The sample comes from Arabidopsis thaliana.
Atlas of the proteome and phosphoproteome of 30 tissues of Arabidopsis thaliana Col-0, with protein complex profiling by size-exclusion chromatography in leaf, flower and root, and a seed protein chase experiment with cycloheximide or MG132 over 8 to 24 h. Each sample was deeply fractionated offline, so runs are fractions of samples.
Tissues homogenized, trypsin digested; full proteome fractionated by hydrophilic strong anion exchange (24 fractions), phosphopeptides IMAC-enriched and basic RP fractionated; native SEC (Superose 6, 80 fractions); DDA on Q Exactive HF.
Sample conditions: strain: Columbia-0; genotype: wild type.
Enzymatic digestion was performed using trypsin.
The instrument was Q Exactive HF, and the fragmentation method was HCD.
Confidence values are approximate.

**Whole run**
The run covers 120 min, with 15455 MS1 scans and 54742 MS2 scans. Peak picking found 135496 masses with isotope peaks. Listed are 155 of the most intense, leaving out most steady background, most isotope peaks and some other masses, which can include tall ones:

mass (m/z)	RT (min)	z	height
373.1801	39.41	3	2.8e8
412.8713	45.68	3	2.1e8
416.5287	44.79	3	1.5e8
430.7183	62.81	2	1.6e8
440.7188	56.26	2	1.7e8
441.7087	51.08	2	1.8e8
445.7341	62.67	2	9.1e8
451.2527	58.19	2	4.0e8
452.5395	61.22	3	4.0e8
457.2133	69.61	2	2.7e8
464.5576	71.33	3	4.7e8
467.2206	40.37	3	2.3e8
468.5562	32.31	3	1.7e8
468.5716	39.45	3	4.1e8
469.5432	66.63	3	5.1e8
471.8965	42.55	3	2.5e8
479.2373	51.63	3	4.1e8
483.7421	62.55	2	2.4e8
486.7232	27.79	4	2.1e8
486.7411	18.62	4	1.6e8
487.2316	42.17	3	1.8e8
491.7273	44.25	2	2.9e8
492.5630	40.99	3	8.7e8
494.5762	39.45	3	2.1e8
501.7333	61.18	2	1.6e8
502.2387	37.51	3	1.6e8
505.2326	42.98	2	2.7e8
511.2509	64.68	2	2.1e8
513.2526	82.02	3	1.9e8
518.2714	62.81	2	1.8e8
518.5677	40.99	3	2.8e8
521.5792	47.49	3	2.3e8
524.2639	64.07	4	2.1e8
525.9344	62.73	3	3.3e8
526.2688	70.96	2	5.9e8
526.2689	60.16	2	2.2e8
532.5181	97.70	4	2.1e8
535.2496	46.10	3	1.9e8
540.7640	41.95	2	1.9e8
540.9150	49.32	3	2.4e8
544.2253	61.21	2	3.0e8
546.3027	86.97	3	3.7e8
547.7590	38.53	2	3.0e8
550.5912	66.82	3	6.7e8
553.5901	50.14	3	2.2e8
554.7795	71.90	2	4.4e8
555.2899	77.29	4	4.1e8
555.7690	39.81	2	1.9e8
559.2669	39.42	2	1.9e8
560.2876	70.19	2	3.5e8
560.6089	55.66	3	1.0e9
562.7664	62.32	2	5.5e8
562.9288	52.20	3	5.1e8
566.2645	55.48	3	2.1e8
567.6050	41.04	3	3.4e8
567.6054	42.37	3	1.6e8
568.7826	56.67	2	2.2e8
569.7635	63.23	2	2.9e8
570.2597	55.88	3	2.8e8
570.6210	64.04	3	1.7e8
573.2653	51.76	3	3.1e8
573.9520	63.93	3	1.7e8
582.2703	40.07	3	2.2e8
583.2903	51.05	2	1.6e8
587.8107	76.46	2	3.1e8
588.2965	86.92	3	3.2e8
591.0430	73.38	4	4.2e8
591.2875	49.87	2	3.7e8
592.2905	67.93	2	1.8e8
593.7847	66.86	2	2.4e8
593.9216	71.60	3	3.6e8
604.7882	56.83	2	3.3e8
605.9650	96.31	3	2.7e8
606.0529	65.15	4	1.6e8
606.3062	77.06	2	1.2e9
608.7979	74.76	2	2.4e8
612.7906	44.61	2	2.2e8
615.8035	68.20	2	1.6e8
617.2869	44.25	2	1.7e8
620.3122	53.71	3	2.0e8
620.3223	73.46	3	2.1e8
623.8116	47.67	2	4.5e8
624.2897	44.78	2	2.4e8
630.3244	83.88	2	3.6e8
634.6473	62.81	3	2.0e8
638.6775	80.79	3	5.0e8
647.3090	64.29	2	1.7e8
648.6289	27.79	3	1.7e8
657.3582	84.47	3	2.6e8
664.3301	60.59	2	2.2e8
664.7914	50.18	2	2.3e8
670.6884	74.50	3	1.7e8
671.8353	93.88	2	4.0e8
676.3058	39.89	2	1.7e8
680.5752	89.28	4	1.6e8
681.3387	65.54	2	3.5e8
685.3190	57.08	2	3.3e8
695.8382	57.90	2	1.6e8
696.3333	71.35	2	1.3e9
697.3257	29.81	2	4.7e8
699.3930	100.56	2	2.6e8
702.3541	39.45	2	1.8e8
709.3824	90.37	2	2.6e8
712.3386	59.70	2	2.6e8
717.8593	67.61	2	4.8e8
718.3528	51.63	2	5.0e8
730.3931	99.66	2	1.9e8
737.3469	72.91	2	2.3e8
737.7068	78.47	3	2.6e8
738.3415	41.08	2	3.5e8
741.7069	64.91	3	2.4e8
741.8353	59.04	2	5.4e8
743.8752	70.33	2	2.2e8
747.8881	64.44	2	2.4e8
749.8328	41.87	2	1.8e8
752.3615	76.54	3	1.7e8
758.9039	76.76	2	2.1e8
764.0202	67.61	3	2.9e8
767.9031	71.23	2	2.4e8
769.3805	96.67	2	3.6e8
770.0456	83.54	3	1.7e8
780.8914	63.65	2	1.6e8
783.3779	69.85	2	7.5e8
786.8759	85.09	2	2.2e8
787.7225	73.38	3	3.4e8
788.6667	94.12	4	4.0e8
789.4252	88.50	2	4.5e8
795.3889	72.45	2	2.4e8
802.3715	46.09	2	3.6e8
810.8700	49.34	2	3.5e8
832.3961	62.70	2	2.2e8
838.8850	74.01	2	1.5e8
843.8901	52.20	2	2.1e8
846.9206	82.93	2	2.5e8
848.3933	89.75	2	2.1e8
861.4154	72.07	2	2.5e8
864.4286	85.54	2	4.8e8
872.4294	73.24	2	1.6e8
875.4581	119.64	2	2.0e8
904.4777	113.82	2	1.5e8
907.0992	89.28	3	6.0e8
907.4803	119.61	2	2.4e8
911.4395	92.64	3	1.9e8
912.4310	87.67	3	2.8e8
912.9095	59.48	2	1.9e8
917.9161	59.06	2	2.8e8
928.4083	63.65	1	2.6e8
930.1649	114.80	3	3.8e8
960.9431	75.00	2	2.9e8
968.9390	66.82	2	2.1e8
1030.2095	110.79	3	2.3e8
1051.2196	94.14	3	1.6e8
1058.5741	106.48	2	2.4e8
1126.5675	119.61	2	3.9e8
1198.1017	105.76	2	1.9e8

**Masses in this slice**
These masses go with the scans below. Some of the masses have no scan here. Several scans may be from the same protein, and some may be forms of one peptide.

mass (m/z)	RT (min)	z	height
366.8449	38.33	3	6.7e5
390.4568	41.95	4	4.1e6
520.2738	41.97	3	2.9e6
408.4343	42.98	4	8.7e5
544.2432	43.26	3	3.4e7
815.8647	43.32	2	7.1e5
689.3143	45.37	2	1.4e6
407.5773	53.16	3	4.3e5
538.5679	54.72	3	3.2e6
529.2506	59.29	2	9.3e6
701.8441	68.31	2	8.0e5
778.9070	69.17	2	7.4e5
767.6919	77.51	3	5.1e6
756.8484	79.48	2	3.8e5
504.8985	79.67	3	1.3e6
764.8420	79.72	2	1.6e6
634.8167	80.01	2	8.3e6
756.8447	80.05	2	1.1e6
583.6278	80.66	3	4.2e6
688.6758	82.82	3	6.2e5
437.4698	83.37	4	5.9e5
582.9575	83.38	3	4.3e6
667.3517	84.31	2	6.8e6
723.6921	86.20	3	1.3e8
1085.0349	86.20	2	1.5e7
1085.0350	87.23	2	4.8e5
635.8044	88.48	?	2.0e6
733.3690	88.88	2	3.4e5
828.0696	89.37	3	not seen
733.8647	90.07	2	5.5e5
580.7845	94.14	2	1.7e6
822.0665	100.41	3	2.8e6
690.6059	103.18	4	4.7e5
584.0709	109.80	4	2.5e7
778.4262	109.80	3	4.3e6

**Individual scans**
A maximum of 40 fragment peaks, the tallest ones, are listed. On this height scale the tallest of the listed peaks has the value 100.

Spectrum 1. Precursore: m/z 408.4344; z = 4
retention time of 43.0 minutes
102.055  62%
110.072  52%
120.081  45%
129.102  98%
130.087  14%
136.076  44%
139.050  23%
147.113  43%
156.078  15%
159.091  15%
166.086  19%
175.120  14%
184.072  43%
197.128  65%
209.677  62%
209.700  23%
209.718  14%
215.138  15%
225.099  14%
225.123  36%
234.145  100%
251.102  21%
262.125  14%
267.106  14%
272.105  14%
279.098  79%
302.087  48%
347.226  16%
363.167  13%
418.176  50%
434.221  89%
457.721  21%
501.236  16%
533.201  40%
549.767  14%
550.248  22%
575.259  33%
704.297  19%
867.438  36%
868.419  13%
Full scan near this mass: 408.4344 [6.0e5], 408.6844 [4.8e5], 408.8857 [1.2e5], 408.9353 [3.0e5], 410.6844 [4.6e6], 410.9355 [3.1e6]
Peak identities:
* 147.113 = y1 +K
* 234.145 = y2 +S
* 347.226 = y3 +I
* 457.721 = y7^2
* 501.236 = y8^2 +S
* 549.767 = y9^2 +P
* 418.176 = b3 +C[+57.0215]KE
* 533.201 = b4 +D
* 267.106 = b4^2
* 129.102 = y1-18
* 130.087 = y1-17
* 272.105 = b2-17
* 102.055 = immonium E
* 110.072 = immonium H
* 159.091 = immonium W
Shortlist:
* C[+57.0215]KEDPSHWDEISK	0.99
Source protein: Sucrose synthase 1 (SUS1, P49040)

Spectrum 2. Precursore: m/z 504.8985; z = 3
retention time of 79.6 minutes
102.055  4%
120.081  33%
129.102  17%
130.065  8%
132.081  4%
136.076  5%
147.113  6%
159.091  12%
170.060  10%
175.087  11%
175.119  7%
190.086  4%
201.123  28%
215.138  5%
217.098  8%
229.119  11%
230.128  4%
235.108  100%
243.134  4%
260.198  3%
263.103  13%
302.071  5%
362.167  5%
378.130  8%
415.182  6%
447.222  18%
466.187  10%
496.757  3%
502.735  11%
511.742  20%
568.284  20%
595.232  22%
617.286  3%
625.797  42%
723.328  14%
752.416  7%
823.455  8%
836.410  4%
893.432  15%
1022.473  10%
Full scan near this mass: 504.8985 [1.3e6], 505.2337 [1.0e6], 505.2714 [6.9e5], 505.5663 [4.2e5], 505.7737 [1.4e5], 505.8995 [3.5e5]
Peak identities:
* 175.119 = y1 +R
* 466.187 = y3 +C[+57.0215]M
* 595.232 = y4 +E
* 723.328 = y5 +K
* 362.167 = y5^2
* 836.410 = y6 +L
* 893.432 = y7 +G
* 447.222 = y7^2
* 1022.473 = y8 +E
* 511.742 = y8^2
* 568.284 = y9^2 +L
* 625.797 = y10^2 +D
* 263.103 = b2 +DF
* 378.130 = b3 +D
* 502.735 = y8-18^2
* 617.286 = y10-17^2
* 235.108 = a2
* 201.123 = internal-DL-28
* 215.138 = internal-LE-28
* 229.119 = internal-DL
* 243.134 = internal-LE
* 415.182 = internal-DLEG
* 102.055 = immonium E
* 120.081 = immonium F
Shortlist:
* DFDLEGLKEC[+57.0215]MR	0.99
Source protein: Flavin mononucleotide hydrolase 1, chloroplatic (FHY1, Q84VZ1)

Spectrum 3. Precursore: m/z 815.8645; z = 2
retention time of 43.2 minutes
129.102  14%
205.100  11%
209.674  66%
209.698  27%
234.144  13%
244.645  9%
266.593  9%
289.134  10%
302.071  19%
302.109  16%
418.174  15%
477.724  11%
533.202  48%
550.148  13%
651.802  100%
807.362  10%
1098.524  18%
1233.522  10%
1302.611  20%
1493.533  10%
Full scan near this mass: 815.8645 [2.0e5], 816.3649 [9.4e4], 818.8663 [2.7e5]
The same neutral mass as scan 1, at another charge and at about the same time. The peaks in common include scan 1's b3, b4 and y2.
Peak identities:
* 234.144 = y2 +SK
* 1098.524 = y9
* 289.134 = b2 +C[+57.0215]K
* 418.174 = b3 +E
* 533.202 = b4 +D
* 129.102 = y1-18
* 807.362 = parent-17^2
Shortlist:
* C[+57.0215]KEDPSHWDEISK	0.90
Source protein: Sucrose synthase 1 (SUS1, P49040)

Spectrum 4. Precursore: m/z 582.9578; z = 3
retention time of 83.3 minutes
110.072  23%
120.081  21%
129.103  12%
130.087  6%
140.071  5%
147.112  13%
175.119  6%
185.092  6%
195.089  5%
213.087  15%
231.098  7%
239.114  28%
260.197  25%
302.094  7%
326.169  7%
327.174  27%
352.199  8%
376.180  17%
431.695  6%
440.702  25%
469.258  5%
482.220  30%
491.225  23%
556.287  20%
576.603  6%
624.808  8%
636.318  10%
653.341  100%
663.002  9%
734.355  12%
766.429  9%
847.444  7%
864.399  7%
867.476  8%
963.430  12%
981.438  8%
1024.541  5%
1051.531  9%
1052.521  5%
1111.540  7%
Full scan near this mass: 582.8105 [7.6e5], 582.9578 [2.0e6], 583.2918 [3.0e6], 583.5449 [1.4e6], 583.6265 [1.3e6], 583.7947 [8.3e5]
Peak identities:
* 175.119 = y1 +R
* 469.258 = y3 +FF
* 556.287 = y4 +S
* 653.341 = y5 +P
* 327.174 = y5^2
* 766.429 = y6 +L
* 867.476 = y7 +T
* 1111.540 = y9 +DE
* 624.808 = y10^2 +H
* 239.114 = b2 +TH
* 352.199 = b3 +L
* 636.318 = b5 +FH
* 376.180 = b6^2 +D
* 440.702 = b7^2 +E
* 981.438 = b8 +T
* 491.225 = b8^2
* 431.695 = b7-18^2
* 963.430 = b8-18
* 482.220 = b8-18^2
* 185.092 = internal-PS
* 213.087 = internal-ET-18
* 231.098 = internal-ET
* 110.072 = immonium H
* 120.081 = immonium F
Shortlist:
* THLFHDETLPSFFR	0.99
Source protein: Chromatin assembly factor 1 subunit FAS2 (FAS2, Q9SXY1)

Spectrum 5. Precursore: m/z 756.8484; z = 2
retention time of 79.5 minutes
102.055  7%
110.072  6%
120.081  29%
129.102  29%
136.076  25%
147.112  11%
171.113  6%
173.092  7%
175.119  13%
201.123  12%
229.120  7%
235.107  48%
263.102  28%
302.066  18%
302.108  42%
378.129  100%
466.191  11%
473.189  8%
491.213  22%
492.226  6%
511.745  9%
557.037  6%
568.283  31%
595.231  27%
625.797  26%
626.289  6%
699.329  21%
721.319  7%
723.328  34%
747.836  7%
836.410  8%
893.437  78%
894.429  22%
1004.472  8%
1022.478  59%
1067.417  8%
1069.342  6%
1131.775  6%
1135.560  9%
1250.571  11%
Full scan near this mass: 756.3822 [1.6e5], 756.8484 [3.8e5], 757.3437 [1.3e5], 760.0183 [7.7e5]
The same neutral mass as scan 2, at another charge and at about the same time. Recurring here: scan 2's y4, y5, y6, y7, y8, y8^2, y9^2 and y10^2.
Peak identities:
* 175.119 = y1 +R
* 466.191 = y3 +C[+57.0215]M
* 595.231 = y4 +E
* 723.328 = y5 +K
* 836.410 = y6 +L
* 893.437 = y7 +G
* 1022.478 = y8 +E
* 511.745 = y8^2
* 1135.560 = y9 +L
* 568.283 = y9^2
* 625.797 = y10^2 +D
* 699.329 = y11^2 +F
* 263.102 = b2 +DF
* 378.129 = b3 +D
* 491.213 = b4 +L
* 1004.472 = y8-18
* 235.107 = a2
* 747.836 = parent-18^2
* 171.113 = internal-GL
* 201.123 = internal-DL-28
* 229.120 = internal-DL
* 102.055 = immonium E
* 120.081 = immonium F
Shortlist:
* DFDLEGLKEC[+57.0215]MR	0.90
Source protein: Flavin mononucleotide hydrolase 1, chloroplatic (FHY1, Q84VZ1)

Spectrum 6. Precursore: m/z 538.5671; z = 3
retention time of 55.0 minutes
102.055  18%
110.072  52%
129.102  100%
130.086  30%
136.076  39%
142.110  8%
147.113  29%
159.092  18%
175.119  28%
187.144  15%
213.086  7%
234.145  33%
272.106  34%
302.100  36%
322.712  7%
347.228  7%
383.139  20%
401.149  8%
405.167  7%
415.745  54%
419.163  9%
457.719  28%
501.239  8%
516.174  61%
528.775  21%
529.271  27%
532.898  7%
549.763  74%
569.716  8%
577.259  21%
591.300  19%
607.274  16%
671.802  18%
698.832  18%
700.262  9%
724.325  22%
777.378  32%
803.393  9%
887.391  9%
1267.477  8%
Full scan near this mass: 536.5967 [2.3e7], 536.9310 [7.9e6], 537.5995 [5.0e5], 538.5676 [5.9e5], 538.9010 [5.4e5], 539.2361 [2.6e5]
Against scan 1, this peptide measures about 17.03 Da lighter. Recurring here: scan 1's y1, y2, y3, y7^2, y8^2 and y9^2. Moved by the same mass: scan 1's b3 to 401.149, b4 to 516.174.
Peak identities:
* 147.113 = y1 +K
* 234.145 = y2 +S
* 347.228 = y3 +I
* 591.300 = y5 +DE
* 777.378 = y6 +W
* 457.719 = y7^2 +H
* 501.239 = y8^2 +S
* 549.763 = y9^2 +P
* 607.274 = y10^2 +D
* 671.802 = y11^2 +E
* 272.106 = b2 +C[+39.9949]K
* 401.149 = b3 +E
* 516.174 = b4 +D
* 700.262 = b6 +PS
* 419.163 = b7^2 +H
* 569.716 = b9^2 +WD
* 1267.477 = b10 +E
* 129.102 = y1-18
* 130.086 = y1-17
* 383.139 = b3-18
* 532.898 = parent-17^3
* 213.086 = internal-DP
* 102.055 = immonium E
* 110.072 = immonium H
* 159.092 = immonium W
Shortlist:
* C[+39.9949]KEDPSHWDEISK	0.75
* none of these	0.25
Source protein: Sucrose synthase 1 (SUS1, P49040), if the peptide is right

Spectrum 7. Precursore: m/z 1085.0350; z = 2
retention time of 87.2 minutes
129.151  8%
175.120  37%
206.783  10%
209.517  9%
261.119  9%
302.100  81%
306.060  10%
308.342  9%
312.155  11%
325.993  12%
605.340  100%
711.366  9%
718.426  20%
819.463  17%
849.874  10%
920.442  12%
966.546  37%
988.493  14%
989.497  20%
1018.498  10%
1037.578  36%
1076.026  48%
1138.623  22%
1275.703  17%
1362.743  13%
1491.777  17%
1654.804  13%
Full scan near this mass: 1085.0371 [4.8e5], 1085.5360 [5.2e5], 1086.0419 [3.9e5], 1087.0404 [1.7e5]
Peak identities:
* 175.120 = y1 +R
* 605.340 = y5
* 718.426 = y6 +L
* 819.463 = y7 +T
* 966.546 = y8 +F
* 1037.578 = y9 +A
* 1138.623 = y10 +T
* 1275.703 = y11 +H
* 1362.743 = y12 +S
* 1491.777 = y13 +E
* 1654.804 = y14 +Y
* 920.442 = y16^2 +GQ
* 312.155 = b3-18
* 1076.026 = parent-18^2
Shortlist:
* ETVGQYESHTAFTLPGLYR	0.99
Source protein: Sucrose synthase 1 (SUS1, P49040)

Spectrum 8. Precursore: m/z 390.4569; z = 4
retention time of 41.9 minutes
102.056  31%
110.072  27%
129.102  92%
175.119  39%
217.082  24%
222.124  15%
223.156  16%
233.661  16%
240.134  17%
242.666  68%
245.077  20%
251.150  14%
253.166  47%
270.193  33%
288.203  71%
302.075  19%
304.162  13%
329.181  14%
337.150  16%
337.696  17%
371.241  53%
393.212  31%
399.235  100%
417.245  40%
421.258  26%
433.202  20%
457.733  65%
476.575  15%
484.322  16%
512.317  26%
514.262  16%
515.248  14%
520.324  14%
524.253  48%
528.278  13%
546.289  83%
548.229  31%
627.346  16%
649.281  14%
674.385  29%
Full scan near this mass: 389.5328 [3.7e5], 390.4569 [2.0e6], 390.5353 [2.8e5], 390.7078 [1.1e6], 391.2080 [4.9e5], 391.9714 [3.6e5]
Peak identities:
* 175.119 = y1 +R
* 288.203 = y2 +L
* 417.245 = y3 +E
* 546.289 = y4 +E
* 674.385 = y5 +K
* 337.696 = y5^2
* 524.253 = y8^2 +DEE
* 270.193 = b2 +LR
* 399.235 = b3 +E
* 512.317 = b4 +L
* 627.346 = b5 +D
* 528.278 = y4-18
* 329.181 = y5-17^2
* 393.212 = y6-18^2
* 457.733 = y7-18^2
* 515.248 = y8-18^2
* 253.166 = b2-17
* 371.241 = a3
* 484.322 = a4
* 217.082 = internal-DE-28
* 245.077 = internal-DE
* 514.262 = internal-RELD
* 102.056 = immonium E
Shortlist:
* LRELDEEKEELR	0.99
Source protein: Structural maintenance of chromosomes protein 3 (SMC3, Q56YN8)

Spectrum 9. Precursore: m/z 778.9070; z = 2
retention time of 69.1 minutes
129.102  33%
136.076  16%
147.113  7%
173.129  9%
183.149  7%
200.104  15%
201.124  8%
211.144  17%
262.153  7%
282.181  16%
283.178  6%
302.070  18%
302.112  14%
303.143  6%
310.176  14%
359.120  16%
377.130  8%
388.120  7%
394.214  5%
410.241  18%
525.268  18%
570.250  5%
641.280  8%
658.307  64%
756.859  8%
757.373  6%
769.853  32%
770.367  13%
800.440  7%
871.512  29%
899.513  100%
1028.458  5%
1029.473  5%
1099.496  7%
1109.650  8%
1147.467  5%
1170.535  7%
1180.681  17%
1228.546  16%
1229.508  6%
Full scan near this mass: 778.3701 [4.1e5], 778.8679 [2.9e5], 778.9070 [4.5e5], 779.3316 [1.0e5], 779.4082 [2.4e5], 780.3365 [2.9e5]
Peak identities:
* 377.130 = y3 +QDD
* 658.307 = y6 +PLA
* 757.373 = y7 +V
* 800.440 = b7
* 899.513 = b8 +V
* 1109.650 = b10 +PL
* 1180.681 = b11 +A
* 359.120 = y3-18
* 641.280 = y6-17
* 303.143 = b2-17
* 871.512 = a8
* 183.149 = internal-PL-28
* 200.104 = internal-AQ
* 211.144 = internal-PL
* 282.181 = internal-PLA
* 410.241 = internal-PLAQ
* 525.268 = internal-PLAQD
* 136.076 = immonium Y
Shortlist:
* YRPLAQAVPLAQDD	0.90
Source protein: Sucrose synthase 1 (SUS1, P49040)

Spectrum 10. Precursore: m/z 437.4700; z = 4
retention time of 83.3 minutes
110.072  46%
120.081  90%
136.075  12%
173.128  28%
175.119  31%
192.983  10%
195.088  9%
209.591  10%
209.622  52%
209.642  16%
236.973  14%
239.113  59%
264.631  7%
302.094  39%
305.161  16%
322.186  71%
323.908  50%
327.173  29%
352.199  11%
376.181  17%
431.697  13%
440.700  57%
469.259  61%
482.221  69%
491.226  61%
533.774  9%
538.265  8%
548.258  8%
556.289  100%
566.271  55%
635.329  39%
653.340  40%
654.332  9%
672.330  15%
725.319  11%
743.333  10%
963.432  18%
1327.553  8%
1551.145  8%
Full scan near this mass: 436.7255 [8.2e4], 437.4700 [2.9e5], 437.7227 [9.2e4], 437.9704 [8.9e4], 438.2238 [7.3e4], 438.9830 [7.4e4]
The same neutral mass as scan 4, in a different charge state and at about the same time. Recurring here: scan 4's b6^2, b7^2, b8^2, y1, y3, y4, y5 and y5^2.
Peak identities:
* 175.119 = y1 +R
* 322.186 = y2 +F
* 469.259 = y3 +F
* 556.289 = y4 +S
* 653.340 = y5 +P
* 327.173 = y5^2
* 239.113 = b2 +TH
* 352.199 = b3 +L
* 376.181 = b6^2 +FHD
* 440.700 = b7^2 +E
* 491.226 = b8^2 +T
* 305.161 = y2-17
* 635.329 = y5-18
* 431.697 = b7-18^2
* 963.432 = b8-18
* 482.221 = b8-18^2
* 110.072 = immonium H
* 120.081 = immonium F
Shortlist:
* THLFHDETLPSFFR	0.99
Source protein: Chromatin assembly factor 1 subunit FAS2 (FAS2, Q9SXY1)

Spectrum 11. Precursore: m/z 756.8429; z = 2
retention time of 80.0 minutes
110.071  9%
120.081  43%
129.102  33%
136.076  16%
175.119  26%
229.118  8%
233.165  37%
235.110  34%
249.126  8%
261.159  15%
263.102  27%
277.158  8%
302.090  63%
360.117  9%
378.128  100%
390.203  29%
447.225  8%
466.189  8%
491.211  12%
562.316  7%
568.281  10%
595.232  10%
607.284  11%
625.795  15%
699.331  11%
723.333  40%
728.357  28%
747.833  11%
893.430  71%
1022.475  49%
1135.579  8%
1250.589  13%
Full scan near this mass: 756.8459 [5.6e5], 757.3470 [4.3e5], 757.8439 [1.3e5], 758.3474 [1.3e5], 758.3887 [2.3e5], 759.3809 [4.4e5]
Same neutral mass as scan 2, at another charge and at about the same time. Shared peaks include scan 2's y3, y4, y5, y7, y7^2, y8, y9^2 and y10^2.
Peak identities:
* 175.119 = y1 +R
* 466.189 = y3 +C[+57.0215]M
* 595.232 = y4 +E
* 723.333 = y5 +K
* 893.430 = y7 +GL
* 447.225 = y7^2
* 1022.475 = y8 +E
* 568.281 = y9^2 +L
* 1250.589 = y10 +D
* 625.795 = y10^2
* 699.331 = y11^2 +F
* 263.102 = b2 +DF
* 378.128 = b3 +D
* 491.211 = b4 +L
* 360.117 = b3-18
* 235.110 = a2
* 747.833 = parent-18^2
* 229.118 = internal-DL
* 120.081 = immonium F
Shortlist:
* DFDLEGLKEC[+57.0215]MR	0.99
Source protein: Flavin mononucleotide hydrolase 1, chloroplatic (FHY1, Q84VZ1)

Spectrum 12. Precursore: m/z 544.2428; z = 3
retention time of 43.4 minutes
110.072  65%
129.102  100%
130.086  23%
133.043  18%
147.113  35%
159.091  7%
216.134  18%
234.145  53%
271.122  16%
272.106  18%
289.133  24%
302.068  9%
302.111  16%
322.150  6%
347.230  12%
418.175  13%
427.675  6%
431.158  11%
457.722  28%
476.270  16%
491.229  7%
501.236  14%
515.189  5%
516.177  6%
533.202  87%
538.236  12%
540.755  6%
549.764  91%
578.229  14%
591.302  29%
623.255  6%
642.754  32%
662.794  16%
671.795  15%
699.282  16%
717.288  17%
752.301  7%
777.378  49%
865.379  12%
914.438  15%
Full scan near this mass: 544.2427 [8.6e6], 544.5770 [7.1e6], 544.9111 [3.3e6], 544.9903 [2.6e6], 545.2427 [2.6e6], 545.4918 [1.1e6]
The same neutral mass as scan 1, at another charge and at about the same time. Recurring here: scan 1's b3, b4, y1, y2, y3, y7^2, y8^2 and y9^2.
Peak identities:
* 147.113 = y1 +K
* 234.145 = y2 +S
* 347.230 = y3 +I
* 476.270 = y4 +E
* 591.302 = y5 +D
* 777.378 = y6 +W
* 914.438 = y7 +H
* 457.722 = y7^2
* 501.236 = y8^2 +S
* 549.764 = y9^2 +P
* 671.795 = y11^2 +ED
* 289.133 = b2 +C[+57.0215]K
* 418.175 = b3 +E
* 533.202 = b4 +D
* 717.288 = b6 +PS
* 427.675 = b7^2 +H
* 578.229 = b9^2 +WD
* 642.754 = b10^2 +E
* 129.102 = y1-18
* 130.086 = y1-17
* 216.134 = y2-18
* 540.755 = y9-18^2
* 662.794 = y11-18^2
* 271.122 = b2-18
* 272.106 = b2-17
* 515.189 = b4-18
* 516.177 = b4-17
* 133.043 = a1
* 538.236 = parent-18^3
* 302.111 = internal-WD
* 322.150 = internal-PSH
* 431.158 = internal-WDE
* 623.255 = internal-PSHWD
* 752.301 = internal-PSHWDE
* 110.072 = immonium H
* 159.091 = immonium W
Shortlist:
* C[+57.0215]KEDPSHWDEISK	0.99
Source protein: Sucrose synthase 1 (SUS1, P49040)

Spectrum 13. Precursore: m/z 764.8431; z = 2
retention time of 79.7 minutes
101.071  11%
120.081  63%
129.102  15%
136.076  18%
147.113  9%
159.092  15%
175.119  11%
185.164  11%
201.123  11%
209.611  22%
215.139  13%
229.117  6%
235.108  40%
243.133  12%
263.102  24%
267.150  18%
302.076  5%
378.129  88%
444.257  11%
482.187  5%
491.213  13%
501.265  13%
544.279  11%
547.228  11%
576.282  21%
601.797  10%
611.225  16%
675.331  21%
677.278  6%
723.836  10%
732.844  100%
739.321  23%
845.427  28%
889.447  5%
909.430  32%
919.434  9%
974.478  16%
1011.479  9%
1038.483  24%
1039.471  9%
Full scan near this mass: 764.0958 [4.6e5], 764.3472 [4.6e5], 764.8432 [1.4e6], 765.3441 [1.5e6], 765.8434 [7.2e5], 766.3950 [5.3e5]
Relative to scan 5, the neutral mass is about 15.99 Da heavier. The peaks in common include scan 5's b2, b3, b4 and y1. Moved by the same mass, divided by the ion's charge: scan 5's y3 to 482.187, y4 to 611.225, y5 to 739.321, y7 to 909.430, y9^2 to 576.282.
Peak identities:
* 175.119 = y1 +R
* 482.187 = y3 +C[+57.0215]M[+15.9949]
* 611.225 = y4 +E
* 739.321 = y5 +K
* 909.430 = y7 +GL
* 576.282 = y9^2 +LE
* 263.102 = b2 +DF
* 378.129 = b3 +D
* 491.213 = b4 +L
* 677.278 = b6 +EG
* 547.228 = y4-64
* 845.427 = y7-64
* 974.478 = y8-64
* 544.279 = y9-64^2
* 235.108 = a2
* 732.844 = parent-64^2
* 201.123 = internal-DL-28
* 215.139 = internal-LE-28
* 229.117 = internal-DL
* 243.133 = internal-LE
* 120.081 = immonium F
Shortlist:
* DFDLEGLKEC[+57.0215]M[+15.9949]R	0.99
Source protein: Flavin mononucleotide hydrolase 1, chloroplatic (FHY1, Q84VZ1)

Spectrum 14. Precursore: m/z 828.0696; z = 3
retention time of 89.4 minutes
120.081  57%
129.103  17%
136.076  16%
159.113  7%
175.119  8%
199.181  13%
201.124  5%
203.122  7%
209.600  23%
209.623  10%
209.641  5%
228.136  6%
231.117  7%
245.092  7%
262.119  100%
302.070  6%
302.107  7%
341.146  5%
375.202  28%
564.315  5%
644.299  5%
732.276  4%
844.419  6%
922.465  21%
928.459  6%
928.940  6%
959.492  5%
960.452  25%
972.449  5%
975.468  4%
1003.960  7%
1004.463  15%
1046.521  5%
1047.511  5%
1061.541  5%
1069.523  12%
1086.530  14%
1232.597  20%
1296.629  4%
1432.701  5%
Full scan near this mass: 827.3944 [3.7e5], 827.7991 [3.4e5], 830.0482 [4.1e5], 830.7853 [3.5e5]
Peak identities:
* 175.119 = y1 +R
* 922.465 = y7
* 1069.523 = y8 +F
* 1232.597 = y9 +Y
* 1432.701 = y11 +SI
* 960.452 = y16^2
* 1003.960 = y17^2 +S
* 262.119 = b2 +FN
* 375.202 = b3 +I
* 245.092 = b2-17
* 201.124 = internal-SI
* 228.136 = internal-NI
* 341.146 = internal-PGAD
* 120.081 = immonium F
* 136.076 = immonium Y
* 1004.463 = y17^2 M+1
Shortlist:
* FNIVSPGADM[+15.9949]SIYFPYTEEKR with an M+2 precursor	0.85
* FNIVSP[+15.9949]GADMSIYFPYTEEKR with an M+2 precursor	0.05
Positional isomers that this scan does not fully resolve.
Source protein: Sucrose synthase 1 (SUS1, P49040)

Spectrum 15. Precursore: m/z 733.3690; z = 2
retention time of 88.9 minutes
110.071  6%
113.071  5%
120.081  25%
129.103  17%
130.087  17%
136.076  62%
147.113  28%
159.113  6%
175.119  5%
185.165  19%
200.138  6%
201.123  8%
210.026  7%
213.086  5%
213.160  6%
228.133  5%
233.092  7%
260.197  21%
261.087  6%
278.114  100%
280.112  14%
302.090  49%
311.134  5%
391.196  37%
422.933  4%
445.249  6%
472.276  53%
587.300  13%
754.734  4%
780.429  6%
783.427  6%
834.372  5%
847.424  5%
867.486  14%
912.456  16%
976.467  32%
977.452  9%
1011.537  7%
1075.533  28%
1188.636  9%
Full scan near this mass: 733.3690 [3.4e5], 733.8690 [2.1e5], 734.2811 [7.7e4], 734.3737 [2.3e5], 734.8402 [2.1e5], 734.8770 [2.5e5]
Peak identities:
* 147.113 = y1 +K
* 260.197 = y2 +L
* 472.276 = y4 +PD
* 587.300 = y5 +D
* 847.424 = y7 +M[+15.9949]I
* 976.467 = y8 +E
* 1075.533 = y9 +V
* 278.114 = b2 +YN
* 391.196 = b3 +I
* 129.103 = y1-18
* 130.087 = y1-17
* 783.427 = y7-64
* 1011.537 = y9-64
* 261.087 = b2-17
* 185.165 = internal-IV-28
* 200.138 = internal-NI-28
* 213.086 = internal-DP
* 213.160 = internal-IV
* 228.133 = internal-NI
* 136.076 = immonium Y
Shortlist:
* YNIVEM[+15.9949]IDPDLK	0.99
Source protein: Serine/threonine-protein kinase SZE1 (SZE1, Q8L617)

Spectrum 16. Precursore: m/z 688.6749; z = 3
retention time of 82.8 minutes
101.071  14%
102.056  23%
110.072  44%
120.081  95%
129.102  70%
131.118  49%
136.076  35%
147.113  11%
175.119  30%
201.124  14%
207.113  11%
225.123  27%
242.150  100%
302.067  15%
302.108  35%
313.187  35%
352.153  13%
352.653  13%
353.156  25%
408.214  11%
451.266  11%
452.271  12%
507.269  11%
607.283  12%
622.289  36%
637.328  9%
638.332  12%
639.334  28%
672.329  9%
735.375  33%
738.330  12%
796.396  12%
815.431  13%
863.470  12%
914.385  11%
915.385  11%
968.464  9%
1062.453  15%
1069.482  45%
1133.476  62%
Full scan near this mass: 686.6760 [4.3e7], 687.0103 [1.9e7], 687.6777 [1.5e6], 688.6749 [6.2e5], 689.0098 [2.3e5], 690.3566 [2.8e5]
Peak identities:
* 175.119 = y1 +R
* 507.269 = y4 +GQF
* 622.289 = y5 +N[+0.9840]
* 735.375 = y6 +L
* 863.470 = y7 +K
* 968.464 = y15^2
* 101.071 = immonium Q
* 102.056 = immonium E
* 120.081 = immonium F
* 136.076 = immonium Y
Shortlist:
* KM[+15.9949]YDLIEEYKLN[+0.9840]GQFR	0.90
Source protein: Sucrose synthase 1 (SUS1, P49040)

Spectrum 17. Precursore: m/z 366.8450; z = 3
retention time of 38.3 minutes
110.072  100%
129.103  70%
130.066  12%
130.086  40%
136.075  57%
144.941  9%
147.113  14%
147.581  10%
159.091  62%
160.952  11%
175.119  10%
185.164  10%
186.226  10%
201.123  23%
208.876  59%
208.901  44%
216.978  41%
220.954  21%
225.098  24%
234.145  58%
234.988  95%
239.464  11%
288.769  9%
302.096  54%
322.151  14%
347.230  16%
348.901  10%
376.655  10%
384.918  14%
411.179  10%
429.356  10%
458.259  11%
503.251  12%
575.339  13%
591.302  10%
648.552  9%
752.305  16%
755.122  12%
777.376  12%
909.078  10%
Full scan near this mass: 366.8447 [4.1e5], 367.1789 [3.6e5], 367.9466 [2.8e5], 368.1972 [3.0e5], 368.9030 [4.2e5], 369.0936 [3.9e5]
Compared with scan 12, the neutral mass is about 532.19 Da lighter. The peaks in common include scan 12's y1, y2, y3, y5 and y6. Moved by the same mass, divided by the ion's charge: scan 12's b10^2 to 376.655 (b6^2 here).
Peak identities:
* 147.113 = y1 +K
* 234.145 = y2 +S
* 347.230 = y3 +I
* 591.302 = y5 +DE
* 777.376 = y6 +W
* 322.151 = b3 +PSH
* 752.305 = b6 +WDE
* 376.655 = b6^2
* 129.103 = y1-18
* 130.086 = y1-17
* 458.259 = y4-18
* 411.179 = internal-SHW
* 110.072 = immonium H
* 159.091 = immonium W
Shortlist:
* PSHWDEISK	0.99
Source protein: Sucrose synthase 1 (SUS1, P49040)

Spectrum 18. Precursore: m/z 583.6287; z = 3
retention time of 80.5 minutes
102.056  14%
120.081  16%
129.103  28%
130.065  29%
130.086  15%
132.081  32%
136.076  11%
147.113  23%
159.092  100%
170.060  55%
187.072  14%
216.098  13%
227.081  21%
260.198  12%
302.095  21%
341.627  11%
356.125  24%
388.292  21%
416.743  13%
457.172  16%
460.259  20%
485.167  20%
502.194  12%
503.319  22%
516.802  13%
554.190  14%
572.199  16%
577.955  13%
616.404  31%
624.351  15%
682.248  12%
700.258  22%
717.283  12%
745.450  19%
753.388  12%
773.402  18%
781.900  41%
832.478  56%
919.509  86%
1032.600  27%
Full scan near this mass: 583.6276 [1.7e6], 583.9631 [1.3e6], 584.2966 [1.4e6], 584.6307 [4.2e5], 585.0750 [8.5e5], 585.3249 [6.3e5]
Peak identities:
* 147.113 = y1 +K
* 260.198 = y2 +L
* 388.292 = y3 +K
* 503.319 = y4 +D
* 616.404 = y5 +I
* 745.450 = y6 +E
* 832.478 = y7 +S
* 416.743 = y7^2
* 919.509 = y8 +S
* 460.259 = y8^2
* 1032.600 = y9 +L
* 516.802 = y9^2
* 624.351 = y11^2 +SQ
* 753.388 = y13^2 +EE
* 781.900 = y14^2 +G
* 502.194 = b4
* 717.283 = b6 +SQ
* 129.103 = y1-18
* 130.086 = y1-17
* 700.258 = b6-17
* 577.955 = parent-17^3
* 187.072 = internal-GE
* 216.098 = internal-SQ
* 102.056 = immonium E
* 159.092 = immonium W
Shortlist:
* WGEESQLSSEIDKLK	0.99
Source protein: Structural maintenance of chromosomes protein 3 (SMC3, Q56YN8)

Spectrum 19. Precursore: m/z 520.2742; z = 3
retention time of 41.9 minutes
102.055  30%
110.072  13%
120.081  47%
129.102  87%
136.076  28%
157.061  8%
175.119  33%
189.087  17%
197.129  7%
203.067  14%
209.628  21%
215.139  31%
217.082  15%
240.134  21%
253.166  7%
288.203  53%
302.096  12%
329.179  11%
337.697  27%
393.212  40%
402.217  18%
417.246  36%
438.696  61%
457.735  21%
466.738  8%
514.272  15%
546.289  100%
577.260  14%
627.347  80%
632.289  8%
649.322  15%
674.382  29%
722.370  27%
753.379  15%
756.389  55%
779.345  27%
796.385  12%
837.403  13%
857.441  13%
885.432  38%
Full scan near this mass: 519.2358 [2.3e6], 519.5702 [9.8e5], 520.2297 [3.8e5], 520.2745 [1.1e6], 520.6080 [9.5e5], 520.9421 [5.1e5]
The same neutral mass as scan 8, at another charge and at about the same time. The peaks in common include that scan's b5, y1, y2, y3, y4, y5 and y5^2.
Peak identities:
* 175.119 = y1 +R
* 288.203 = y2 +L
* 417.246 = y3 +E
* 546.289 = y4 +E
* 674.382 = y5 +K
* 337.697 = y5^2
* 402.217 = y6^2 +E
* 466.738 = y7^2 +E
* 627.347 = b5
* 756.389 = b6 +E
* 885.432 = b7 +E
* 329.179 = y5-17^2
* 393.212 = y6-18^2
* 457.735 = y7-18^2
* 253.166 = b2-17
* 857.441 = a7
* 514.272 = parent-18^3
* 102.055 = immonium E
Shortlist:
* LRELDEEKEELR	0.99
Source protein: Structural maintenance of chromosomes protein 3 (SMC3, Q56YN8)

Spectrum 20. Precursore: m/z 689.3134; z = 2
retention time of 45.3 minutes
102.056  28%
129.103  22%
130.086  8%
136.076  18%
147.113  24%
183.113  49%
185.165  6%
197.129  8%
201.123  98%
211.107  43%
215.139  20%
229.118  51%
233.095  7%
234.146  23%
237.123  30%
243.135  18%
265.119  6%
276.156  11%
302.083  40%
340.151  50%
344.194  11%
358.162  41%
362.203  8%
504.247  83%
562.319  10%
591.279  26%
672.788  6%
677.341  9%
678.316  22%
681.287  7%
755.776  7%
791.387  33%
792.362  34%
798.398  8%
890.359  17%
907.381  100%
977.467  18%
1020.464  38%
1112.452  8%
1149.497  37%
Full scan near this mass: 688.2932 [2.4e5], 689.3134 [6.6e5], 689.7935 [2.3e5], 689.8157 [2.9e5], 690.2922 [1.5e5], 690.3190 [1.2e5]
Peak identities:
* 147.113 = y1 +K
* 276.156 = y2 +E
* 504.247 = y4 +PM
* 591.279 = y5 +S
* 678.316 = y6 +S
* 792.362 = y7 +N
* 907.381 = y8 +D
* 1020.464 = y9 +I
* 1149.497 = y10 +E
* 229.118 = b2 +EV
* 358.162 = b3 +E
* 129.103 = y1-18
* 130.086 = y1-17
* 890.359 = y8-17
* 211.107 = b2-18
* 340.151 = b3-18
* 102.056 = a1
* 201.123 = a2
* 215.139 = internal-EI-28
* 243.135 = internal-EI
Shortlist:
* EVEIDNSSPMEK	0.99
Source protein: DNA mismatch repair protein PMS1 (PMS1, Q941I6)

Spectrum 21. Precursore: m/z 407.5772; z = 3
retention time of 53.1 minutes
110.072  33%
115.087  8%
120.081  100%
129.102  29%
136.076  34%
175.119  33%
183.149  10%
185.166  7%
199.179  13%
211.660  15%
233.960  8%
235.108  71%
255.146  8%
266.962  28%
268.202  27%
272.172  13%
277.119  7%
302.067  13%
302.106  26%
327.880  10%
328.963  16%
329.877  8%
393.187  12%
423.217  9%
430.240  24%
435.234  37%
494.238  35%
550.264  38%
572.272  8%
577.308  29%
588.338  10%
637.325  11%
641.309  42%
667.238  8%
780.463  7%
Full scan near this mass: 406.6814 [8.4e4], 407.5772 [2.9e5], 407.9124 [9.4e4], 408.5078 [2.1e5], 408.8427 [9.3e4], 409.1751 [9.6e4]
Peak identities:
* 175.119 = y1 +R
* 393.187 = y3 +M[+15.9949]A
* 494.238 = y4 +T
* 641.309 = y5 +F
* 129.102 = b2^2 +KK
* 430.240 = y4-64
* 577.308 = y5-64
* 120.081 = immonium F
Shortlist:
* KKPIIFTM[+15.9949]AR	0.50
* KKPILFTM[+15.9949]AR	0.50
Leucine and isoleucine cannot be told apart here.
Source protein: Sucrose synthase 1 (SUS1, P49040) (or a close relative)

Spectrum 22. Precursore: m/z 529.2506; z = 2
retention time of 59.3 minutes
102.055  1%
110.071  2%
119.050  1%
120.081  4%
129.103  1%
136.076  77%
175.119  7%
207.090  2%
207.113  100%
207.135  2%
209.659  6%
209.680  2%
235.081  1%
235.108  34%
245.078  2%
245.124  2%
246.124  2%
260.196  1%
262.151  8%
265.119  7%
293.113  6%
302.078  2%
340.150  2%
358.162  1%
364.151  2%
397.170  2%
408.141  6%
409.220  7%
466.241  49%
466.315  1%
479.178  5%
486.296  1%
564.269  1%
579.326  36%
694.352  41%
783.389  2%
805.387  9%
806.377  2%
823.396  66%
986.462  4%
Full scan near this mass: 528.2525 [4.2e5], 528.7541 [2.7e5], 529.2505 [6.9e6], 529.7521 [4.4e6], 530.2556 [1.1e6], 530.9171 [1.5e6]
Peak identities:
* 175.119 = y1 +R
* 262.151 = y2 +S
* 409.220 = y3 +F
* 466.241 = y4 +G
* 579.326 = y5 +L
* 694.352 = y6 +D
* 823.396 = y7 +E
* 986.462 = y8 +Y
* 235.108 = b2 +AY
* 364.151 = b3 +E
* 479.178 = b4 +D
* 245.124 = y2-17
* 805.387 = y7-18
* 806.377 = y7-17
* 207.113 = a2
* 245.078 = internal-ED
* 265.119 = internal-YE-28
* 293.113 = internal-YE
* 340.150 = internal-EDL-18
* 358.162 = internal-EDL
* 408.141 = internal-YED
* 102.055 = immonium E
* 120.081 = immonium F
* 136.076 = immonium Y
Shortlist:
* AYEDLGFSR	0.99
Source protein: hypothetical protein (AT9943_LOCUS18518, A0A7G2F7N9)

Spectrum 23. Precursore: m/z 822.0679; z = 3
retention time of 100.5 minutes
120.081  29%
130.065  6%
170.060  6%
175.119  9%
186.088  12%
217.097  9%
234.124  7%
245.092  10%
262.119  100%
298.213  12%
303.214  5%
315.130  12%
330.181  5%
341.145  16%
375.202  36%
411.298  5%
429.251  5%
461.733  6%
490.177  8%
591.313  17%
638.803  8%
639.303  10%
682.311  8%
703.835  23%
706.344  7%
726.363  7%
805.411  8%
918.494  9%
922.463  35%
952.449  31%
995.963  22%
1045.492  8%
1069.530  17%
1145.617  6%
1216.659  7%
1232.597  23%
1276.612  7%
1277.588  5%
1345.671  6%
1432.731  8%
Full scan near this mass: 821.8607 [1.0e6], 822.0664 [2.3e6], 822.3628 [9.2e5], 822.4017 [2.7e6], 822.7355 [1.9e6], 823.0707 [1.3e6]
Peak identities:
* 175.119 = y1 +R
* 303.214 = y2 +K
* 922.463 = y7
* 461.733 = y7^2
* 1069.530 = y8 +F
* 1345.671 = y10 +IY
* 952.449 = y16^2
* 995.963 = y17^2 +S
* 1045.492 = y18^2 +V
* 262.119 = b2 +FN
* 375.202 = b3 +I
* 1232.597 = b12
* 245.092 = b2-17
* 234.124 = a2
* 341.145 = internal-PGAD
* 120.081 = immonium F
Shortlist:
* FNIVSPGADMSIYFPYTEEKR	0.99
Source protein: Sucrose synthase 1 (SUS1, P49040)

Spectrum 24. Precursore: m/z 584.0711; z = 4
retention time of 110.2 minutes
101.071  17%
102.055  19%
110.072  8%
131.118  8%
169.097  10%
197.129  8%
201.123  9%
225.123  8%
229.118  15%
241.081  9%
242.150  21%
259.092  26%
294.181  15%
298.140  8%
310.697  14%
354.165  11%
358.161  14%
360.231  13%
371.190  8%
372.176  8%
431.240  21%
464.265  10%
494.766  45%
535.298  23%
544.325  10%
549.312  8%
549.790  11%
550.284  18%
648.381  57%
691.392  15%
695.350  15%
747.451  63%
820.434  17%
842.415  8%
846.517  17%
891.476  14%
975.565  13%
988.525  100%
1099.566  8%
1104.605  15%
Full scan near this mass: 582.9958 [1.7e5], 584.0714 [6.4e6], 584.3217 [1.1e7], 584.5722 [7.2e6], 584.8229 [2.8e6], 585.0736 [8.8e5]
Peak identities:
* 294.181 = y2 +FK
* 431.240 = y3 +H
* 544.325 = y4 +L
* 691.392 = y5 +F
* 820.434 = y6 +E
* 891.476 = y7 +A
* 988.525 = y8 +P
* 494.766 = y8^2
* 464.265 = b4
* 535.298 = b5 +A
* 648.381 = b6 +L
* 747.451 = b7 +V
* 846.517 = b8 +V
* 975.565 = b9 +E
* 1104.605 = b10 +E
* 1099.566 = y9-17
* 549.790 = y9-18^2
* 550.284 = y9-17^2
* 169.097 = internal-PA
* 201.123 = internal-VE-28
* 229.118 = internal-VE
* 241.081 = internal-EE-18
* 242.150 = internal-LQ
* 259.092 = internal-EE
* 298.140 = internal-PAE
* 354.165 = internal-EEL-18
* 358.161 = internal-VEE
* 371.190 = internal-ELQ
* 372.176 = internal-EEL
* 695.350 = internal-PAEFLH
* 101.071 = immonium Q
* 102.055 = immonium E
* 110.072 = immonium H
Shortlist:
* VNLHALVVEELQPAEFLHFK	0.99
Source protein: Sucrose synthase 1 (SUS1, P49040)

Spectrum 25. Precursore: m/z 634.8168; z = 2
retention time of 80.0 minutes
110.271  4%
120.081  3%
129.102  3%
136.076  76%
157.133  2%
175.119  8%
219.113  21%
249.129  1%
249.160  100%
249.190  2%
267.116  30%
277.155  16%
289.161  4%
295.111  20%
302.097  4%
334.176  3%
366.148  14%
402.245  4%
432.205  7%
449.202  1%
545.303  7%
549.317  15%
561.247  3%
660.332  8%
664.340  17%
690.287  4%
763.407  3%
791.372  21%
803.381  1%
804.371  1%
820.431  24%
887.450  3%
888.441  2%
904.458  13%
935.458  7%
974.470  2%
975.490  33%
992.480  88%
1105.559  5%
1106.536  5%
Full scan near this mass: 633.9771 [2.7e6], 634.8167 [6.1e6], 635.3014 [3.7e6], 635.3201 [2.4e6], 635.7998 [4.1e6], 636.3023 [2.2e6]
Peak identities:
* 175.119 = y1 +R
* 289.161 = y2 +N
* 402.245 = y3 +L
* 549.317 = y4 +F
* 664.340 = y5 +D
* 763.407 = y6 +V
* 820.431 = y7 +G
* 935.458 = y8 +N[+0.9840]
* 992.480 = y9 +G
* 1105.559 = y10 +I
* 277.155 = b2 +YI
* 334.176 = b3 +G
* 449.202 = b4 +N[+0.9840]
* 974.470 = y9-18
* 249.160 = a2
* 120.081 = immonium F
* 136.076 = immonium Y
Shortlist:
* YIGN[+0.9840]GVDFLNR	0.99
Source protein: Sucrose synthase 1 (SUS1, P49040)

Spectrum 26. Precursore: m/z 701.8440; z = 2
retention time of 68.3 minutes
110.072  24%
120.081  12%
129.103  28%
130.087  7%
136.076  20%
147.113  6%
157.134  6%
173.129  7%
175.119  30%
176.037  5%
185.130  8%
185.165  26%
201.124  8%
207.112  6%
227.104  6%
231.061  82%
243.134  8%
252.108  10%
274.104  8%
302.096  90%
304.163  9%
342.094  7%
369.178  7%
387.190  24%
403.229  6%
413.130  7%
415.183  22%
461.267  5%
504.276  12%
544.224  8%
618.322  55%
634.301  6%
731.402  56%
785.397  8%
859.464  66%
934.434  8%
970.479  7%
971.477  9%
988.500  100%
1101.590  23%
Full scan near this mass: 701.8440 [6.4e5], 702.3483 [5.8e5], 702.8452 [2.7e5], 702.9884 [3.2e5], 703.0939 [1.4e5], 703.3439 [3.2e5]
Peak identities:
* 175.119 = y1 +R
* 304.163 = y2 +E
* 403.229 = y3 +V
* 504.276 = y4 +T
* 618.322 = y5 +N
* 731.402 = y6 +L
* 859.464 = y7 +Q
* 988.500 = y8 +E
* 1101.590 = y9 +L
* 231.061 = b2 +N[+0.9840]D
* 302.096 = b3 +A
* 415.183 = b4 +L
* 544.224 = b5 +E
* 971.477 = y8-17
* 274.104 = a3
* 387.190 = a4
* 157.134 = internal-AL-28
* 173.129 = internal-TV-28
* 185.130 = internal-AL
* 201.124 = internal-TV
* 243.134 = internal-LE
Shortlist:
* N[+0.9840]DALEQLNTVER	0.98
Source protein: Structural maintenance of chromosomes protein 3 (SMC3, Q56YN8)

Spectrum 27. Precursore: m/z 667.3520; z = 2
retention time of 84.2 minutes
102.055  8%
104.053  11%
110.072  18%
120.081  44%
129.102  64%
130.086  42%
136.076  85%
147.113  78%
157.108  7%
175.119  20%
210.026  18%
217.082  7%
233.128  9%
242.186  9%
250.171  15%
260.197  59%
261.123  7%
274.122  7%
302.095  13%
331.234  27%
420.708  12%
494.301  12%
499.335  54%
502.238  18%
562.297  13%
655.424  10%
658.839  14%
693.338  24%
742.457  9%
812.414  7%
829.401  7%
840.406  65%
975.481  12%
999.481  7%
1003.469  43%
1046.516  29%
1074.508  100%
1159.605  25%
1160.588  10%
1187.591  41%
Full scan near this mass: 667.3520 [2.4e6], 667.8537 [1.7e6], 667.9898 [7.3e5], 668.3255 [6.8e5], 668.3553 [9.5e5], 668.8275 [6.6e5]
Peak identities:
* 147.113 = y1 +K
* 260.197 = y2 +L
* 331.234 = y3 +A
* 494.301 = y4 +Y
* 562.297 = b4
* 693.338 = b5 +M
* 840.406 = b6 +F
* 420.708 = b6^2
* 1003.469 = b7 +Y
* 502.238 = b7^2
* 1074.508 = b8 +A
* 1187.591 = b9 +L
* 129.102 = y1-18
* 130.086 = y1-17
* 242.186 = y2-18
* 812.414 = a6
* 975.481 = a7
* 1046.516 = a8
* 658.839 = parent-17^2
* 102.055 = immonium E
* 104.053 = immonium M
* 120.081 = immonium F
* 136.076 = immonium Y
Shortlist:
* RYLEMFYALK	0.99
Source protein: Sucrose synthase 1 (SUS1, P49040) (or a close relative)

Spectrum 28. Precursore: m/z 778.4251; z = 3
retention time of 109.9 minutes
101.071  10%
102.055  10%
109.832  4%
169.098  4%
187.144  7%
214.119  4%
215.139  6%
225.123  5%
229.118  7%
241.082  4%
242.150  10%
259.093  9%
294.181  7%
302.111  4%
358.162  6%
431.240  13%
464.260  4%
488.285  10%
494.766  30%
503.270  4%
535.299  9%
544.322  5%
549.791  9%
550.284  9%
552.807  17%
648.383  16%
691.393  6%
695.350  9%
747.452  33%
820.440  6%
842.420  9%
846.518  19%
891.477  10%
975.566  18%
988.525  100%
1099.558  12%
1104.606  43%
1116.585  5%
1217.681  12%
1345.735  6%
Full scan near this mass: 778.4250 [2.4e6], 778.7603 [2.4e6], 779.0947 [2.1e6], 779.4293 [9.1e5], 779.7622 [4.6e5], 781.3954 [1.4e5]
Same neutral mass as scan 24, in a different charge state and at about the same time. Shared peaks include that scan's y2, y3, y4, y5, y6, y7, y8 and y8^2.
Peak identities:
* 294.181 = y2 +FK
* 431.240 = y3 +H
* 544.322 = y4 +L
* 691.393 = y5 +F
* 820.440 = y6 +E
* 891.477 = y7 +A
* 988.525 = y8 +P
* 494.766 = y8^2
* 1116.585 = y9 +Q
* 214.119 = b2 +VN
* 464.260 = b4 +LH
* 535.299 = b5 +A
* 648.383 = b6 +L
* 747.452 = b7 +V
* 846.518 = b8 +V
* 975.566 = b9 +E
* 488.285 = b9^2
* 1104.606 = b10 +E
* 552.807 = b10^2
* 1217.681 = b11 +L
* 1099.558 = y9-17
* 549.791 = y9-18^2
* 550.284 = y9-17^2
* 169.098 = internal-PA
* 229.118 = internal-VE
* 241.082 = internal-EE-18
* 242.150 = internal-LQ
* 259.093 = internal-EE
* 358.162 = internal-VEE
* 695.350 = internal-PAEFLH
* 101.071 = immonium Q
* 102.055 = immonium E
Shortlist:
* VNLHALVVEELQPAEFLHFK	0.99
Source protein: Sucrose synthase 1 (SUS1, P49040)

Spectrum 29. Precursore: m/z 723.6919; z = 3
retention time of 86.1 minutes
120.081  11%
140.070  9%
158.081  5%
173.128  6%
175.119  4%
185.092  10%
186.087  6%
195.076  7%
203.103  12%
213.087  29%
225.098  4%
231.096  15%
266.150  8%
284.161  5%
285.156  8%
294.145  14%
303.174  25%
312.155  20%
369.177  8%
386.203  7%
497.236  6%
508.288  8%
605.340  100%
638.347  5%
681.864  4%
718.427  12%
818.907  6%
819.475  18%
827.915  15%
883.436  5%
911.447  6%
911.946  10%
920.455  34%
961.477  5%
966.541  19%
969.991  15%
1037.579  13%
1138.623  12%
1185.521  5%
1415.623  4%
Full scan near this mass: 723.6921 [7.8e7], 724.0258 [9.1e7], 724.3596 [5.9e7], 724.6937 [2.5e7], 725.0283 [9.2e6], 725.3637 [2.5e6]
Same neutral mass as scan 7, at another charge. The peaks in common include scan 7's y1, y5, y6, y7, y8, y9, y10 and y16^2.
Peak identities:
* 175.119 = y1 +R
* 508.288 = y4 +GLY
* 605.340 = y5 +P
* 303.174 = y5^2
* 718.427 = y6 +L
* 819.475 = y7 +T
* 966.541 = y8 +F
* 1037.579 = y9 +A
* 1138.623 = y10 +T
* 638.347 = y11^2 +H
* 681.864 = y12^2 +S
* 827.915 = y14^2 +YE
* 920.455 = y16^2 +GQ
* 969.991 = y17^2 +V
* 231.096 = b2 +ET
* 818.907 = y14-18^2
* 883.436 = y15-17^2
* 911.447 = y16-18^2
* 911.946 = y16-17^2
* 961.477 = y17-17^2
* 213.087 = b2-18
* 312.155 = b3-18
* 369.177 = b4-18
* 497.236 = b5-18
* 1185.521 = b11-18
* 203.103 = a2
* 186.087 = internal-GQ
* 225.098 = internal-SH
* 285.156 = internal-VGQ
* 386.203 = internal-TVGQ
* 120.081 = immonium F
Shortlist:
* ETVGQYESHTAFTLPGLYR	0.99
Source protein: Sucrose synthase 1 (SUS1, P49040)

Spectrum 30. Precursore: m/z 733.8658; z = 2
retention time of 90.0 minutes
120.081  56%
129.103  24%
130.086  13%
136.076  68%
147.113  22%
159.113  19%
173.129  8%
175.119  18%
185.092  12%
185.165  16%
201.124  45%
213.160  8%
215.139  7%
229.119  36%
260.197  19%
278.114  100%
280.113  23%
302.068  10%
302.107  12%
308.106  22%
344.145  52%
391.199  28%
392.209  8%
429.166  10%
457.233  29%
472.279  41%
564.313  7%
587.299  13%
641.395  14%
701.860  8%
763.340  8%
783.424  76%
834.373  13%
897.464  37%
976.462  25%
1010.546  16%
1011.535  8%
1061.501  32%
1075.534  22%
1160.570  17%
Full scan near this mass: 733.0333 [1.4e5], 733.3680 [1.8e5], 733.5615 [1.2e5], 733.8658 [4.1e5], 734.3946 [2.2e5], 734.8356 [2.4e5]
Peak identities:
* 147.113 = y1 +K
* 260.197 = y2 +L
* 472.279 = y4 +PD
* 587.299 = y5 +D
* 976.462 = y8 +EM[+15.9949]I
* 1075.534 = y9 +V
* 278.114 = b2 +YN
* 391.199 = b3 +I
* 129.103 = y1-18
* 130.086 = y1-17
* 783.424 = y7-64
* 1011.535 = y9-64
* 136.076 = immonium Y
Shortlist:
* YNIVEM[+15.9949]IDPDLK with an M+1 precursor	0.99
Source protein: Serine/threonine-protein kinase SZE1 (SZE1, Q8L617)

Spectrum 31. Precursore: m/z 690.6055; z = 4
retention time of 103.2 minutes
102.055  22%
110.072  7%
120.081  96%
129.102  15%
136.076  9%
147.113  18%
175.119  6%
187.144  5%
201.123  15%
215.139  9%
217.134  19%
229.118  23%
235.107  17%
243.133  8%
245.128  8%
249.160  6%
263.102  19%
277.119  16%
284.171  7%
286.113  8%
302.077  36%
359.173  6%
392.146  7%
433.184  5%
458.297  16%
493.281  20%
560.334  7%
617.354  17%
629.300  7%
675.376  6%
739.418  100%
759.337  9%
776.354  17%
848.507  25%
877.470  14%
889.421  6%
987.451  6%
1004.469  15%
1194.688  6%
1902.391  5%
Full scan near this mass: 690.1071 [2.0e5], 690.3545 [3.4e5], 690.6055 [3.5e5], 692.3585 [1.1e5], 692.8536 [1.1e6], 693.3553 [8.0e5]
Peak identities:
* 147.113 = y1 +K
* 284.171 = y2 +H
* 848.507 = y7
* 560.334 = y10^2 +ASI
* 617.354 = y11^2 +N
* 739.418 = y13^2 +PF
* 493.281 = y13^3
* 877.470 = y15^2 +FE
* 286.113 = b3 +NGN
* 433.184 = b4 +F
* 776.354 = b7 +TLE
* 1004.469 = b9 +LD
* 129.102 = y1-18
* 629.300 = b6-18
* 759.337 = b7-17
* 987.451 = b9-17
* 187.144 = internal-TL-28
* 201.123 = internal-SI
* 215.139 = internal-TL
* 217.134 = internal-PF-28
* 229.118 = internal-LD
* 235.107 = internal-DF-28
* 243.133 = internal-LE
* 245.128 = internal-PF
* 263.102 = internal-DF
* 277.119 = internal-FE
* 359.173 = internal-PFN
* 392.146 = internal-DFE
* 102.055 = immonium E
* 110.072 = immonium H
* 120.081 = immonium F
Shortlist:
* NGNFTLELDFEPFNASIPRPTLHK with an M+2 precursor	0.90
Source protein: Sucrose synthase 1 (SUS1, P49040)

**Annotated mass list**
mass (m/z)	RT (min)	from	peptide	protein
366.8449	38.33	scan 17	PSHWDEISK	SUS1
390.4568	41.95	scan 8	LRELDEEKEELR	SMC3
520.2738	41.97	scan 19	LRELDEEKEELR	SMC3
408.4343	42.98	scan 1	C[+57.0215]KEDPSHWDEISK	SUS1
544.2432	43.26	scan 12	C[+57.0215]KEDPSHWDEISK	SUS1
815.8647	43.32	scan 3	C[+57.0215]KEDPSHWDEISK	SUS1
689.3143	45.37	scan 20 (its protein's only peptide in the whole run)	EVEIDNSSPMEK	PMS1 (rests on one peptide)
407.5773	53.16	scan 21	KKPIIFTM[+15.9949]AR (I or L uncertain)	SUS1 (or a close relative)
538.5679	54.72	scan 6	C[+39.9949]KEDPSHWDEISK (uncertain)	SUS1, if the peptide is right
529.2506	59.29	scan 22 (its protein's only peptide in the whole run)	AYEDLGFSR	hypothetical protein (A0A7G2F7N9) (rests on one peptide)
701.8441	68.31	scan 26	N[+0.9840]DALEQLNTVER	SMC3
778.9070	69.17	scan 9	YRPLAQAVPLAQDD	SUS1
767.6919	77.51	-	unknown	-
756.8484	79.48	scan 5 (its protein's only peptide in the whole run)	DFDLEGLKEC[+57.0215]MR	FHY1 (rests on one peptide)
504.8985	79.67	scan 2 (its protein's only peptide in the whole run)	DFDLEGLKEC[+57.0215]MR	FHY1 (rests on one peptide)
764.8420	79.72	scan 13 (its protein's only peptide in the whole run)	DFDLEGLKEC[+57.0215]M[+15.9949]R	FHY1 (rests on one peptide)
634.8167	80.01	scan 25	YIGN[+0.9840]GVDFLNR	SUS1
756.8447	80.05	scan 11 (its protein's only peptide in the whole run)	DFDLEGLKEC[+57.0215]MR	FHY1 (rests on one peptide)
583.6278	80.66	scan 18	WGEESQLSSEIDKLK	SMC3
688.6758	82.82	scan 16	KM[+15.9949]YDLIEEYKLN[+0.9840]GQFR	SUS1
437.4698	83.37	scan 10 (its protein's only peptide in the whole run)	THLFHDETLPSFFR	FAS2 (rests on one peptide)
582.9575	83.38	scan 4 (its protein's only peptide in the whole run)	THLFHDETLPSFFR	FAS2 (rests on one peptide)
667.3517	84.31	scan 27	RYLEMFYALK	SUS1 (or a close relative)
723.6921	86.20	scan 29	ETVGQYESHTAFTLPGLYR	SUS1
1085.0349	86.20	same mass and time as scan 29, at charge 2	ETVGQYESHTAFTLPGLYR	SUS1
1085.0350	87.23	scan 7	ETVGQYESHTAFTLPGLYR	SUS1
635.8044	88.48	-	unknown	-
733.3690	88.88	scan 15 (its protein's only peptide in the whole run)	YNIVEM[+15.9949]IDPDLK	SZE1 (rests on one peptide)
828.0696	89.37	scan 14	FNIVSPGADM[+15.9949]SIYFPYTEEKR with an M+2 precursor (site uncertain)	SUS1
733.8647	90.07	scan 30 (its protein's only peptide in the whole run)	YNIVEM[+15.9949]IDPDLK with an M+1 precursor	SZE1 (rests on one peptide)
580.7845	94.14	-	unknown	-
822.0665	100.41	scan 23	FNIVSPGADMSIYFPYTEEKR	SUS1
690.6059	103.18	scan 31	NGNFTLELDFEPFNASIPRPTLHK with an M+2 precursor	SUS1
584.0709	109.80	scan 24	VNLHALVVEELQPAEFLHFK	SUS1
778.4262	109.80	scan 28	VNLHALVVEELQPAEFLHFK	SUS1

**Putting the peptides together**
- Scans 1, 3, 7, 9, 12, 14, 16, 17, 21, 23, 24, 25, 27, 28, 29 and 31: 11 peptides of Sucrose synthase 1 (SUS1, P49040). These scans cover residues 102-121, 130-164, 491-509, 521-541, 571-580, 628-643, 731-743 and 785-808 of its 808 residues. 2 of the peptides could also come from a close relative. Scan 6 may belong here too.
- Scans 8, 18, 19 and 26: 3 peptides of Structural maintenance of chromosomes protein 3 (SMC3, Q56YN8). These scans cover residues 200-211, 324-335 and 473-487 of its 1204 residues.